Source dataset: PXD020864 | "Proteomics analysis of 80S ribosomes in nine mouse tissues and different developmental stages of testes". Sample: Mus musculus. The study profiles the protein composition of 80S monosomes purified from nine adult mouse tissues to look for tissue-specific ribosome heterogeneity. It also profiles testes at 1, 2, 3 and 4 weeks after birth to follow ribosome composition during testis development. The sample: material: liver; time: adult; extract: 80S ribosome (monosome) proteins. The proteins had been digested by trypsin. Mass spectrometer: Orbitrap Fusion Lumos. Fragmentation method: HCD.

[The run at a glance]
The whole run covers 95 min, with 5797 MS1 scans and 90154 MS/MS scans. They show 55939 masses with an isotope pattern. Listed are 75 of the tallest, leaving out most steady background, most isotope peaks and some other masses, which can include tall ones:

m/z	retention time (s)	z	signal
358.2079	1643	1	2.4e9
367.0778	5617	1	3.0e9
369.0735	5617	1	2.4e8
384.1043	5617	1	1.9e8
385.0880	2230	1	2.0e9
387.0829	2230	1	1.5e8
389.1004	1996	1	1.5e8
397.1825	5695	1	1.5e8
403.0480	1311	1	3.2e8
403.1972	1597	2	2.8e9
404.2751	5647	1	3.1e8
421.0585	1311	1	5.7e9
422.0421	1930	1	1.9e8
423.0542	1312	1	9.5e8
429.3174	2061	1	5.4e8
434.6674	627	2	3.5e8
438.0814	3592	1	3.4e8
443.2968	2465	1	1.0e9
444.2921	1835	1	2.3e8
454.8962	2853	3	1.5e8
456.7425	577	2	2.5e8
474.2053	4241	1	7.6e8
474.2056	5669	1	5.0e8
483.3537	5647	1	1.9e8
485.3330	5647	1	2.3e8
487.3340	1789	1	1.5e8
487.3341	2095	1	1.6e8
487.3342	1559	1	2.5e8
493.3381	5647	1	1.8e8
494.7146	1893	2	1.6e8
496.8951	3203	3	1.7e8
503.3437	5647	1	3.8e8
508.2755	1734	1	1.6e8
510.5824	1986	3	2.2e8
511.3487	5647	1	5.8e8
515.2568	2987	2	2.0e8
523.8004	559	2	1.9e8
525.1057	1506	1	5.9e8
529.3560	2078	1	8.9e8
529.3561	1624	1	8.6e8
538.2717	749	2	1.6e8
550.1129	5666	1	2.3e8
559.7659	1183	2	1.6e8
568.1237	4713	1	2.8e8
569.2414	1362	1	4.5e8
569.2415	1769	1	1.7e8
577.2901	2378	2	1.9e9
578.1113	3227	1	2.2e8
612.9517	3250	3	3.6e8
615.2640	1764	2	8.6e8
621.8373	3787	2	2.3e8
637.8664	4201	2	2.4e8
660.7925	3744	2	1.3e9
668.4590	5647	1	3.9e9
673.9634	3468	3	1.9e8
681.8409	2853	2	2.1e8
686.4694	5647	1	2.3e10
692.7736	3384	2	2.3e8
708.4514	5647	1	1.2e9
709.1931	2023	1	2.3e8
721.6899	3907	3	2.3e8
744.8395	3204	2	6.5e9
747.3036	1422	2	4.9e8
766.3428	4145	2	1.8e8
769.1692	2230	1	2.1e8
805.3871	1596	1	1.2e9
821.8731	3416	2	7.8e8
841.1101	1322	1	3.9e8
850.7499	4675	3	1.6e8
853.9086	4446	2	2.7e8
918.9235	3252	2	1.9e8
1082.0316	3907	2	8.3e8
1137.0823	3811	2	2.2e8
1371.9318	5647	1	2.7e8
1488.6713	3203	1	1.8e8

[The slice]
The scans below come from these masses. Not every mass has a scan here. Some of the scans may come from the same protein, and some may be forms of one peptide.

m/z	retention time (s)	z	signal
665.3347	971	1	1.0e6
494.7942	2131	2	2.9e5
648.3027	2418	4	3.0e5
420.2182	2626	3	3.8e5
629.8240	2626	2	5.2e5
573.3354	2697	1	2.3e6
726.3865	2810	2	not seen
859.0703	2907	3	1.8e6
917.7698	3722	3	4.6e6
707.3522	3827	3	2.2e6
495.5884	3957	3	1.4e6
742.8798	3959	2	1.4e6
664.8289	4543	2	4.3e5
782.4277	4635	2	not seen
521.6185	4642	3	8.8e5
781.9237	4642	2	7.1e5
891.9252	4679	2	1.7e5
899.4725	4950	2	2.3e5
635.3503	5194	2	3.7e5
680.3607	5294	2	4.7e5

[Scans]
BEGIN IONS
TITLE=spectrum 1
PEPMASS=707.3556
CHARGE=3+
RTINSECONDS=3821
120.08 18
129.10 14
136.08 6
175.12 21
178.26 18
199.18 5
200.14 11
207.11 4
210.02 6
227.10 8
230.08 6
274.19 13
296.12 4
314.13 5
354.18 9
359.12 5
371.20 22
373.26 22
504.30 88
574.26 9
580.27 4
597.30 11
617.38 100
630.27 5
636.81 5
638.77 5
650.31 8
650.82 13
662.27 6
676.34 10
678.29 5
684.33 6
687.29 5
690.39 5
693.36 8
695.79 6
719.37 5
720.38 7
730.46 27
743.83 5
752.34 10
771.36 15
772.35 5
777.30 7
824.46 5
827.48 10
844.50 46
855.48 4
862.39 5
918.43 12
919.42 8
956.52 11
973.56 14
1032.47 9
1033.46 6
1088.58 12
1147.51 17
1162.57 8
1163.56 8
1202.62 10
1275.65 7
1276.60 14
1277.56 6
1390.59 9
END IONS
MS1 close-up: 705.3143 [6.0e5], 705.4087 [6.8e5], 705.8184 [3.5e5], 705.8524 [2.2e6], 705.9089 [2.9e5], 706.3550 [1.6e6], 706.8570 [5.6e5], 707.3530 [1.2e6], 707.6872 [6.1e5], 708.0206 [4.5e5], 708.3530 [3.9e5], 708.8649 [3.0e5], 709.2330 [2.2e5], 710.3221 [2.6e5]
Assignment: AKGNPESSFNDENLLMVVR (prob. 0.90)
Annotated peaks:
| m/z | ion |
|---|---|
| 617.38 | y5 |
| 504.30 | y4 |
| 844.50 | y7 |
| 730.46 | y6 |
| 373.26 | y3 |
| 371.20 | b4 |
| 175.12 | y1 |
| 120.08 | b3-H2O++ |
| 1147.51 | b11 |
| 771.36 | b8 |
| 973.56 | y8 |
| 274.19 | y2 |
| 1088.58 | y9 |
| 918.43 | b9 |
| 597.30 | b6 |
| 200.14 | b2 |
| 956.52 | y8-NH3 |
| 752.34 | b14++ |
| 827.48 | y7-NH3 |
| 1202.62 | y10 |
| 1032.47 | b10 |
| 574.26 | b11++ |
| 354.18 | b4-NH3 |
| 1390.59 | b13 |
| 227.10 | internal PE |
| 695.79 | b13++ |
| 684.33 | b7 |
| 230.08 | internal ND |
| 638.77 | b12++ |
| 314.13 | internal PES |
| 687.29 | b13-NH3++ |
| 630.27 | b12-NH3++ |
| 743.83 | b14-NH3++ |
| 359.12 | internal NDE |
| 580.27 | b6-NH3 |
| 296.12 | internal PES-H2O |

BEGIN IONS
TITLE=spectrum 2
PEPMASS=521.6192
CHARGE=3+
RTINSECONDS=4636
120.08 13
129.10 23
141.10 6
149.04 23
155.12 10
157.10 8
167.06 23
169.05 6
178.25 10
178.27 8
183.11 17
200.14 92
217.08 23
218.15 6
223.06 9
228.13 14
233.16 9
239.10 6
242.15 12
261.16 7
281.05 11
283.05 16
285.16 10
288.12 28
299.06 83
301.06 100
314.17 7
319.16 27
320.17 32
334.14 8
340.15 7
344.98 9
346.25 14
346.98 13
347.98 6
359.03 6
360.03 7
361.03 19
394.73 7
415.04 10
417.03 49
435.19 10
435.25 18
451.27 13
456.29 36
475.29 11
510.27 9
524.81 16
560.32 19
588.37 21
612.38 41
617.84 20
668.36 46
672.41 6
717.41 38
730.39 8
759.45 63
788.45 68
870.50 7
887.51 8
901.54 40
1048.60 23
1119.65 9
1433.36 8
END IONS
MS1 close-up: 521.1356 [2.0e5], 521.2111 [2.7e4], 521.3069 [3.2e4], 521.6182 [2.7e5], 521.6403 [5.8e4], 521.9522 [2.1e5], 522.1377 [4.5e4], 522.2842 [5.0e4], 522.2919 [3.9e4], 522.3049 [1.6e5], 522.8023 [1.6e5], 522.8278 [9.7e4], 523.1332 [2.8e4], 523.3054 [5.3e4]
Assignment: NLTDAFLAEIEKAK (prob. 0.99)
Annotated peaks:
| m/z | ion |
|---|---|
| 200.14 | a2 |
| 788.45 | y7 |
| 668.36 | y12++ |
| 901.54 | y8 |
| 717.41 | y6 |
| 288.12 | internal TDA |
| 1048.60 | y9 |
| 129.10 | y1-H2O |
| 588.37 | y5 |
| 617.84 | y11++ |
| 560.32 | y10++ |
| 524.81 | y9++ |
| 228.13 | b2 |
| 346.25 | y3 |
| 120.08 | immonium F |
| 451.27 | y8++ |
| 475.29 | y4 |
| 435.19 | internal TDAF |
| 1119.65 | y10 |
| 334.14 | internal DAF |
| 394.73 | y7++ |
| 218.15 | y2 |

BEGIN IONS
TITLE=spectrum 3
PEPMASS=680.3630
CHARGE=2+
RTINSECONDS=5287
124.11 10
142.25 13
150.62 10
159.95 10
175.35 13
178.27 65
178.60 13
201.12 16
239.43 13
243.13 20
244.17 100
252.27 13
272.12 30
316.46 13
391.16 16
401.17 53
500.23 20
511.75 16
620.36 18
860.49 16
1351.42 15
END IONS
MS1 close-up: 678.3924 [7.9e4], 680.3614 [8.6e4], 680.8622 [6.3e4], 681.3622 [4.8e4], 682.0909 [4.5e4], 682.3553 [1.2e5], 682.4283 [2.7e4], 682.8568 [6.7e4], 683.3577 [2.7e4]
Assignment: (carb)-DIEVQDFLIPK (prob. 0.40)
Annotated peaks:
| m/z | ion |
|---|---|
| 244.17 | y2 |
| 401.17 | b3 |
| 272.12 | b2 |
| 243.13 | internal IE |
| 500.23 | b4 |
| 860.49 | y7 |
| 391.16 | internal QDF |

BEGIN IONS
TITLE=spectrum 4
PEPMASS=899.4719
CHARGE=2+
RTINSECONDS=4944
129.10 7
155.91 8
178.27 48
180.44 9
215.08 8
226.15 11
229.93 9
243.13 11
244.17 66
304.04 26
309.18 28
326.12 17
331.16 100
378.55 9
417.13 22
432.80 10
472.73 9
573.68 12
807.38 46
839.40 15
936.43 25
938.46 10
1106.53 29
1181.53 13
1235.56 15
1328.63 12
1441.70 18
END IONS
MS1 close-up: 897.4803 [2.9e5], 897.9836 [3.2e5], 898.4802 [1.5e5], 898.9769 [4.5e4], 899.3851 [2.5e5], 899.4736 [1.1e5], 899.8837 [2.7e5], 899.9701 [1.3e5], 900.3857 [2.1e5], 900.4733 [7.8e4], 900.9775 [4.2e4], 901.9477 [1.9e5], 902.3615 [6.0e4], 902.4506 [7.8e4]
Assignment: unassigned

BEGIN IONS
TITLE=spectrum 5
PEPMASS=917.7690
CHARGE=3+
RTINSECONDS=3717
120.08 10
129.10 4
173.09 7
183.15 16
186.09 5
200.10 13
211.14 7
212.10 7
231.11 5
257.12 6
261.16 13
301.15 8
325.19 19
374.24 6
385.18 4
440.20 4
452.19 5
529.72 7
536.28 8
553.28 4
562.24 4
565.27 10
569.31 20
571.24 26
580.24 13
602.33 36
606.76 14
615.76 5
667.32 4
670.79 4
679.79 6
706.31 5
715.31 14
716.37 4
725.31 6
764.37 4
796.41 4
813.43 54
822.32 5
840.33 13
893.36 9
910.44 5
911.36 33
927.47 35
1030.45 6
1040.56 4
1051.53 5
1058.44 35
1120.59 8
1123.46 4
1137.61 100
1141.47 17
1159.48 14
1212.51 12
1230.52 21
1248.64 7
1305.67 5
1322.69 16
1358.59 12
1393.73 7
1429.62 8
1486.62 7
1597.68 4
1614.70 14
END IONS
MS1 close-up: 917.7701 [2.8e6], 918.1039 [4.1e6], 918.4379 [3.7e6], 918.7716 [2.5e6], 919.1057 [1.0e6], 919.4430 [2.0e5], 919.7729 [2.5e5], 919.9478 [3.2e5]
Assignment: EANHLC(cam)DAFTAQAGQPINPNPMLNK (prob. 0.99)
Annotated peaks:
| m/z | ion |
|---|---|
| 1137.61 | y10 |
| 813.43 | y7 |
| 602.33 | y5 |
| 927.47 | y8 |
| 1058.44 | b9 |
| 911.36 | b8 |
| 571.24 | b10-H2O++ |
| 1230.52 | b11 |
| 569.31 | y10++ |
| 325.19 | internal PIN |
| 1141.47 | b10-H2O |
| 183.15 | internal PI-CO |
| 1322.69 | y12 |
| 1159.48 | b10 |
| 1614.70 | b15 |
| 606.76 | b11-H2O++ |
| 715.31 | b13++ |
| 200.10 | internal AQ |
| 580.24 | b10++ |
| 840.33 | b7 |
| 261.16 | y2 |
| 1212.51 | b11-H2O |
| 1358.59 | b12 |
| 120.08 | immonium F |
| 565.27 | b5 |
| 893.36 | b8-H2O |
| 301.15 | internal TAQ |
| 1429.62 | b13 |
| 1120.59 | y10-NH3 |
| 536.28 | internal PINPN |
| 211.14 | internal PI |
| 1393.73 | y13 |
| 173.09 | a2 |
| 1248.64 | y11-NH3 |
| 212.10 | internal NP |
| 529.72 | b9++ |
| 725.31 | b6 |
| 257.12 | internal QAG |
| 374.24 | y3 |
| 679.79 | b12++ |
| 822.32 | b7-H2O |
| 910.44 | y8-NH3 |
| 452.19 | b4 |
| 186.09 | internal AN |
| 706.31 | b13-H2O++ |
| 615.76 | b11++ |
| 796.41 | y7-NH3 |
| 716.37 | y6 |
| 1040.56 | y9 |
| 385.18 | internal QAGQ |
| 440.20 | internal PNPM |
| 670.79 | b12-H2O++ |
| 667.32 | internal PNPMLN |
| 553.28 | internal PNPML |
| 129.10 | y1-H2O |

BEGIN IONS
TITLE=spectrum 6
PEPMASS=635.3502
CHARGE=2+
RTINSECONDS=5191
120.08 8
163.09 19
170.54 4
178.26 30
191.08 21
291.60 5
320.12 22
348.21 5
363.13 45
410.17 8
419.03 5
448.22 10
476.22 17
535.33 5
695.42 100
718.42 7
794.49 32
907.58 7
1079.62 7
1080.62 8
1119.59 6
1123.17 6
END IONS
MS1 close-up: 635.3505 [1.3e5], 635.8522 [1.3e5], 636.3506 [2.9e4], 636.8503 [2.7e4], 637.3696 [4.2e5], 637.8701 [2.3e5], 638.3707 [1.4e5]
Assignment: (carb)-FGDIVPVNLPR (prob. 0.40)
Annotated peaks:
| m/z | ion |
|---|---|
| 695.42 | y6 |
| 363.13 | b3 |
| 794.49 | y7 |
| 191.08 | b1 |
| 163.09 | a1 |
| 476.22 | b4 |
| 448.22 | a4 |
| 120.08 | immonium F |
| 1080.62 | y10 isotope |
| 1079.62 | y10 |
| 907.58 | y8 |
| 348.21 | y6++ |

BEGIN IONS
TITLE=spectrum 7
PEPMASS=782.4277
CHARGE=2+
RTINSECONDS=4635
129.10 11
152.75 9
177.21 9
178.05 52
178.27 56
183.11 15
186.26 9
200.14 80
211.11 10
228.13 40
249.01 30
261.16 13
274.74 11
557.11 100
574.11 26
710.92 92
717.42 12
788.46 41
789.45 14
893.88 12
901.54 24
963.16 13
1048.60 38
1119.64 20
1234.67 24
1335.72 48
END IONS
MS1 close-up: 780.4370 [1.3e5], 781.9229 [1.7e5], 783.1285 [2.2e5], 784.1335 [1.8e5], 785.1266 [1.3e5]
Assignment: NLTDAFLAEIEKAK as its M+1 isotope (prob. 0.99)
Annotated peaks:
| m/z | ion |
|---|---|
| 200.14 | a2 |
| 1335.72 | y12 |
| 788.46 | y7 |
| 228.13 | b2 |
| 1048.60 | y9 |
| 901.54 | y8 |
| 1234.67 | y11 |
| 1119.64 | y10 |
| 717.42 | y6 |
| 129.10 | y1-H2O |
| 211.11 | b2-NH3 |

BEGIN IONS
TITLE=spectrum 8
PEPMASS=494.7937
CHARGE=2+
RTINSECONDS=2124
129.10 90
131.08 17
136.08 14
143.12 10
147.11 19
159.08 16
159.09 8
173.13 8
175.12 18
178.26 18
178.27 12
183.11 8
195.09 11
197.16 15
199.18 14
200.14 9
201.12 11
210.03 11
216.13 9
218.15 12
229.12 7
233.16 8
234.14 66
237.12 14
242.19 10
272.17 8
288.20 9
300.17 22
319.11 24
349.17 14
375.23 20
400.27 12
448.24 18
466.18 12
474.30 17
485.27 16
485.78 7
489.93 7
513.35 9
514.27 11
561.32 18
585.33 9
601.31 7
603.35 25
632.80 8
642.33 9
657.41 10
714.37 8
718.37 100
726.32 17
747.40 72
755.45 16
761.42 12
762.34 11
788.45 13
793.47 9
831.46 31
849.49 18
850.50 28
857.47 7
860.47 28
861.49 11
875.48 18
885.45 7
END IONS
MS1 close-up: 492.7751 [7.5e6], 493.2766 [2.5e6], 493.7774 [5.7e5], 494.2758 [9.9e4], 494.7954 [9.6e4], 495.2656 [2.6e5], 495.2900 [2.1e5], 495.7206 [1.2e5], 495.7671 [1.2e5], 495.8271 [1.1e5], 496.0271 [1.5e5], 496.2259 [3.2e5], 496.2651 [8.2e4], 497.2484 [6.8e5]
Assignment: KIWLVDSK (prob. 0.99)
Annotated peaks:
| m/z | ion |
|---|---|
| 129.10 | y1-H2O |
| 747.40 | y6 |
| 234.14 | y2 |
| 147.11 | y1 |
| 561.32 | y5 |
| 448.24 | y4 |
| 755.45 | b6 |
| 349.17 | y3 |
| 400.27 | a3 |
| 514.27 | internal WLVD |
| 242.19 | b2 |
| 216.13 | y2-H2O |
| 159.09 | immonium W |
| 485.78 | precursor-H2O++ |

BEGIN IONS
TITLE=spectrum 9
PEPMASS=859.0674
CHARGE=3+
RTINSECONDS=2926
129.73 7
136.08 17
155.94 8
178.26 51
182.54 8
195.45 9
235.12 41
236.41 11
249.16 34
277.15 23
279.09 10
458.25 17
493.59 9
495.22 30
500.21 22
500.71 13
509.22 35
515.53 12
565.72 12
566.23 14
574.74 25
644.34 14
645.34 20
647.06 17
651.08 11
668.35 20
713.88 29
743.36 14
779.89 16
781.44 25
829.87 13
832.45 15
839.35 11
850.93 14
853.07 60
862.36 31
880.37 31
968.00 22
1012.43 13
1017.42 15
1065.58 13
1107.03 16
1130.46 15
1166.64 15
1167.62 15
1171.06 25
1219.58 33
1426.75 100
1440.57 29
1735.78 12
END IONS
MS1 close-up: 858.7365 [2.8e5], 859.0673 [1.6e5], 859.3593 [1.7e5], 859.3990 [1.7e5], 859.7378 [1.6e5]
Assignment: HPEMADQAHMPYTNAVIHEVQR as its M+1 isotope (prob. 0.90)
Annotated peaks:
| m/z | ion |
|---|---|
| 1426.75 | y12 |
| 853.07 | precursor-NH3+++ |
| 235.12 | b2 |
| 509.22 | b9++ |
| 880.37 | b8 |
| 862.36 | b8-H2O |
| 713.88 | y12++ |
| 574.74 | b10++ |
| 781.44 | y6 |
| 500.21 | b9-H2O++ |
| 668.35 | y5 |
| 136.08 | immonium Y |
| 1166.64 | y10 |
| 1130.46 | b10-H2O |
| 1017.42 | b9 |
| 566.23 | b10-NH3++ |
| 500.71 | b9-NH3++ |
| 1065.58 | y9 |
| 565.72 | b10-H2O++ |
| 839.35 | b15-NH3++ |

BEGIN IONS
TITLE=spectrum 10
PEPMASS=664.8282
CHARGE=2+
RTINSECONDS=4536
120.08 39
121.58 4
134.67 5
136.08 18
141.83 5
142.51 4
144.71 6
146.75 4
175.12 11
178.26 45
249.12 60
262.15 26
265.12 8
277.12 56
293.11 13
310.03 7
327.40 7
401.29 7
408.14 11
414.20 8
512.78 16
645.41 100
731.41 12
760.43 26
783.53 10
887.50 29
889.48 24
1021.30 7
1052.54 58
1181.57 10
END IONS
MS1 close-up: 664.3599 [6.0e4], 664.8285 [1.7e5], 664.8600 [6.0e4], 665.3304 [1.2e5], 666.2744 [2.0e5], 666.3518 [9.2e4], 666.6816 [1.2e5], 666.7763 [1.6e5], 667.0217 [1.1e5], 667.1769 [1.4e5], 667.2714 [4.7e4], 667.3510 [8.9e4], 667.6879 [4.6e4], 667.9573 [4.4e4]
Assignment: FEYEDPFLIR (prob. 0.99)
Annotated peaks:
| m/z | ion |
|---|---|
| 645.41 | y5 |
| 249.12 | a2 |
| 1052.54 | y8 |
| 277.12 | b2 |
| 120.08 | immonium F |
| 760.43 | y6 |
| 889.48 | y7 |
| 136.08 | immonium Y |
| 293.11 | internal EY |
| 408.14 | internal YED |
| 175.12 | y1 |
| 1181.57 | y9 |
| 265.12 | internal EY-CO |
| 401.29 | y3 |

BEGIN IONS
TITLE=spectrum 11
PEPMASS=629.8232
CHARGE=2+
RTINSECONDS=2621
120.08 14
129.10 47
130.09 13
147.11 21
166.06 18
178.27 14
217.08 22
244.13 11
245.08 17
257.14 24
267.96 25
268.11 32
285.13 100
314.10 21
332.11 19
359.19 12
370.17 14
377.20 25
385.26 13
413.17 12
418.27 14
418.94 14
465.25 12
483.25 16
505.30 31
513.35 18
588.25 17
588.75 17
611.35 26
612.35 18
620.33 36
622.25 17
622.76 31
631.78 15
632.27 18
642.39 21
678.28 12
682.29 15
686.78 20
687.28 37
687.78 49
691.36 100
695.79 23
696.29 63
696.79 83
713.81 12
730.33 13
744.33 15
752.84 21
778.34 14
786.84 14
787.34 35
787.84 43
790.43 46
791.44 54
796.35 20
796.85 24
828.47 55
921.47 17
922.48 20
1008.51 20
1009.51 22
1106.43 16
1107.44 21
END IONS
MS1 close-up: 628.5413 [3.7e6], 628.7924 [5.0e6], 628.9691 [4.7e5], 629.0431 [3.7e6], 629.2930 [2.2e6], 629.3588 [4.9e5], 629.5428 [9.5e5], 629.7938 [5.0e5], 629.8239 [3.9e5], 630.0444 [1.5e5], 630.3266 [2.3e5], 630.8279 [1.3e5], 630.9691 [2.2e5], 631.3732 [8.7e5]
Assignment: DESVWEKPLR (prob. 0.90)
Annotated peaks:
| m/z | ion |
|---|---|
| 828.47 | y6 |
| 217.08 | a2 |
| 314.10 | b3-H2O |
| 642.39 | y5 |
| 332.11 | b3 |
| 513.35 | y4 |
| 245.08 | b2 |
| 385.26 | y3 |
| 413.17 | b4-H2O |
Probable co-eluting peptide: FHTVRDEEC(cam)SELSMVADKTEK, charge 4, m/z 628.54; its peaks: y1 147.11, b2 285.13, y3 377.20, y5 620.33, y6 691.36, y7 790.43, y8 921.47, y9 1008.51

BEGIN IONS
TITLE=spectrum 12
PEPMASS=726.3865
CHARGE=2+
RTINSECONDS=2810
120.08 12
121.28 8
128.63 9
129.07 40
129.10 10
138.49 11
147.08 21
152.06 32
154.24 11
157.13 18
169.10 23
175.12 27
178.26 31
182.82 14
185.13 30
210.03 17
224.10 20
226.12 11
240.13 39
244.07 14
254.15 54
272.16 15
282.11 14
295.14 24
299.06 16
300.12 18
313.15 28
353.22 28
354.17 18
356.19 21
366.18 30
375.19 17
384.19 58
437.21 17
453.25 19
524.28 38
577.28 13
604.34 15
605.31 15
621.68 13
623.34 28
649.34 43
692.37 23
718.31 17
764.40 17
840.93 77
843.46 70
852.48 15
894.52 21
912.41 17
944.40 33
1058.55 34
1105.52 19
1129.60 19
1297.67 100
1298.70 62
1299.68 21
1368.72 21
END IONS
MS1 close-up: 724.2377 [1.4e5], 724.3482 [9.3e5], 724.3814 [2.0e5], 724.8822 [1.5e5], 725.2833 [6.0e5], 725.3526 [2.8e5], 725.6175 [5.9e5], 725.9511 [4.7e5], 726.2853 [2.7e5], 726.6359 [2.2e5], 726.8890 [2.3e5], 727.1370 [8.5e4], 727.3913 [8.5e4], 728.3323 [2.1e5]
Assignment: unassigned

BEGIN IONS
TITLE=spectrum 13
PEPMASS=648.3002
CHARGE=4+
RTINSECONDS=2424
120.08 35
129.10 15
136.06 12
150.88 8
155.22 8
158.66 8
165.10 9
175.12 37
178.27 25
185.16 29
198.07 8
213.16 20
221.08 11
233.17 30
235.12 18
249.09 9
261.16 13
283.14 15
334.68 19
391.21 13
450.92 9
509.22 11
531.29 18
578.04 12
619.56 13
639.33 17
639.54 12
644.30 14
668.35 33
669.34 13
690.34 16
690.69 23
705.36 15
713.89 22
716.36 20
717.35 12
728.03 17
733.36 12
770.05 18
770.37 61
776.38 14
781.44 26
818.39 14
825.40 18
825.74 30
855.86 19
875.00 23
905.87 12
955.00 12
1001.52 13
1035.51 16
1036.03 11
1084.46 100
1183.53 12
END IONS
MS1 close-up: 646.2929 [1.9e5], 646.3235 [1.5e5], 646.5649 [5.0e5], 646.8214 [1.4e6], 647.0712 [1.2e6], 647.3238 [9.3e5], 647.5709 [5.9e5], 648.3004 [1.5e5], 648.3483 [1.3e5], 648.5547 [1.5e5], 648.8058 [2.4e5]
Assignment: HPEMADQAHM(ox)PYTNAVIHEVQR (prob. 0.80) / HPEM(ox)ADQAHMPYTNAVIHEVQR (prob. 0.05)
Annotated peaks for the leading candidate:
| m/z | ion |
|---|---|
| 175.12 | y1 |
| 668.35 | y5 |
| 781.44 | y6 |
| 713.89 | y12++ |
| 334.68 | y5++ |
| 855.86 | b15++ |
| 531.29 | y4 |
| 235.12 | b2 |
| 818.39 | y21+++ |
| 509.22 | b9++ |

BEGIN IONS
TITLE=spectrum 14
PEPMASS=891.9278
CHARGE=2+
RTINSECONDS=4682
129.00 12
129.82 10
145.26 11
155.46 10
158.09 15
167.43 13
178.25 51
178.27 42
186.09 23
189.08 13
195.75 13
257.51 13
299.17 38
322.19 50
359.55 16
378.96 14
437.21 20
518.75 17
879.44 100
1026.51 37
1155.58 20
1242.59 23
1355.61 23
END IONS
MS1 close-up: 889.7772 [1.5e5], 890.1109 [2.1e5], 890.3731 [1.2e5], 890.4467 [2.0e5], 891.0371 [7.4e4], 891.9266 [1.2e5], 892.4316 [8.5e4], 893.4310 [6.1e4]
Assignment: NALENSQFPTIMDFR (prob. 0.90)
Annotated peaks:
| m/z | ion |
|---|---|
| 879.44 | y7 |
| 322.19 | y2 |
| 299.17 | b3 |
| 1026.51 | y8 |
| 186.09 | b2 |
| 437.21 | y3 |
| 158.09 | a2 |

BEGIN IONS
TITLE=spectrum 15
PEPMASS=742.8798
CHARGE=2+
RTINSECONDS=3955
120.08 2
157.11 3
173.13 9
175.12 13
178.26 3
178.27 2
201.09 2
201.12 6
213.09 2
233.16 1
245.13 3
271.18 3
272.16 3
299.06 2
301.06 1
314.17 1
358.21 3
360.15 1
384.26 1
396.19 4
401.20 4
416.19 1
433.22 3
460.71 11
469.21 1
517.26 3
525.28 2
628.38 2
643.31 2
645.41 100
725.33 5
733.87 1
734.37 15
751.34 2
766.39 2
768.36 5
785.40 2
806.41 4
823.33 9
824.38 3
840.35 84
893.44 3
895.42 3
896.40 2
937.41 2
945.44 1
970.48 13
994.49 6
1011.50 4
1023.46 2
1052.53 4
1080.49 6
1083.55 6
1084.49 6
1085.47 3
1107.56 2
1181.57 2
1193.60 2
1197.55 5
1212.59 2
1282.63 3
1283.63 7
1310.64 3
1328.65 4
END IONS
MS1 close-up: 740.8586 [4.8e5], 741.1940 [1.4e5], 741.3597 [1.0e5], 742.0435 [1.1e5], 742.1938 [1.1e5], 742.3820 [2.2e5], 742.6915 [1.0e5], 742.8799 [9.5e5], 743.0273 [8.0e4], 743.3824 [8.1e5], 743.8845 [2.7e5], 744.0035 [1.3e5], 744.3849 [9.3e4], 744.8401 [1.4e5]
Relative to scan 10, the neutral mass is about 156.10 Da heavier. Shared peaks include that scan's y1, y5, y8 and y9. Moved by the same mass: that scan's b2 to 433.22 (b3 here).
Assignment: RFEYEDPFLIR (prob. 0.99)
Annotated peaks:
| m/z | ion |
|---|---|
| 645.41 | y5 |
| 840.35 | b6 |
| 734.37 | precursor-NH3++ |
| 175.12 | y1 |
| 823.33 | b6-NH3 |
| 1197.55 | b9 |
| 725.33 | b5 |
| 1052.53 | y8 |
| 1328.65 | y10 |
| 1310.64 | b10 |
| 433.22 | b3 |
| 157.11 | y1-H2O |
| 245.13 | internal PF |
| 358.21 | internal PFL |
| 271.18 | y2-NH3 |
| 628.38 | y5-NH3 |
| 120.08 | immonium F |
| 937.41 | b7 |
| 1181.57 | y9 |
| 213.09 | internal DP |
| 416.19 | b3-NH3 |
| 469.21 | b7++ |
| 384.26 | y3-NH3 |
| 733.87 | precursor-H2O++ |
Probable co-eluting peptide: ETFLTSPEELYR, charge 2, m/z 742.86; its peaks: y6 806.41, y7 893.44, y8 994.49, y9 1107.56

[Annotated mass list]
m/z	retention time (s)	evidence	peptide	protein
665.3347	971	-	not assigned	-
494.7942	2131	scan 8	KIWLVDSK	Me1
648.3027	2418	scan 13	HPEMADQAHM(ox)PYTNAVIHEVQR (site uncertain)	Cyp2d9
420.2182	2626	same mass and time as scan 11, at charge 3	DESVWEKPLR	Cyp2d9
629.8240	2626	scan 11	DESVWEKPLR	Cyp2d9
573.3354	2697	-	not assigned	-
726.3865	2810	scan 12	not assigned	-
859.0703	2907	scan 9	HPEMADQAHMPYTNAVIHEVQR as its M+1 isotope	Cyp2d9
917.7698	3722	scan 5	EANHLC(cam)DAFTAQAGQPINPNPMLNK	Cyp2d9
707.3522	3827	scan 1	AKGNPESSFNDENLLMVVR	Cyp2d9
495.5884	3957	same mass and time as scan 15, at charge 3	RFEYEDPFLIR	Cyp2d9
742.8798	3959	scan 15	RFEYEDPFLIR	Cyp2d9
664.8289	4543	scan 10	FEYEDPFLIR	Cyp2d9
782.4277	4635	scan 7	NLTDAFLAEIEKAK as its M+1 isotope	Cyp2d9 (or a close relative)
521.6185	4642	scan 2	NLTDAFLAEIEKAK	Cyp2d9 (or a close relative)
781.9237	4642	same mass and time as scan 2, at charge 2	NLTDAFLAEIEKAK	Cyp2d9 (or a close relative)
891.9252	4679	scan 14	NALENSQFPTIMDFR	Apob
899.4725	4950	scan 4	not assigned	-
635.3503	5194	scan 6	(carb)-FGDIVPVNLPR (only a guess)	Cyp2d9, if the peptide is right
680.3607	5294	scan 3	(carb)-DIEVQDFLIPK (only a guess)	Cyp2d9 (or a close relative), if the peptide is right

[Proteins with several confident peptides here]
- Scans 1, 2, 5, 7, 9, 10, 11, 13 and 15: 7 peptides of Cytochrome P450 2D9 (Cyp2d9, P11714). These scans cover residues 159-183, 197-207, 273-303, 347-368 and 408-417 of its 504 residues. 1 of the peptides could also come from a close relative. Scans 3 and 6 may belong here too.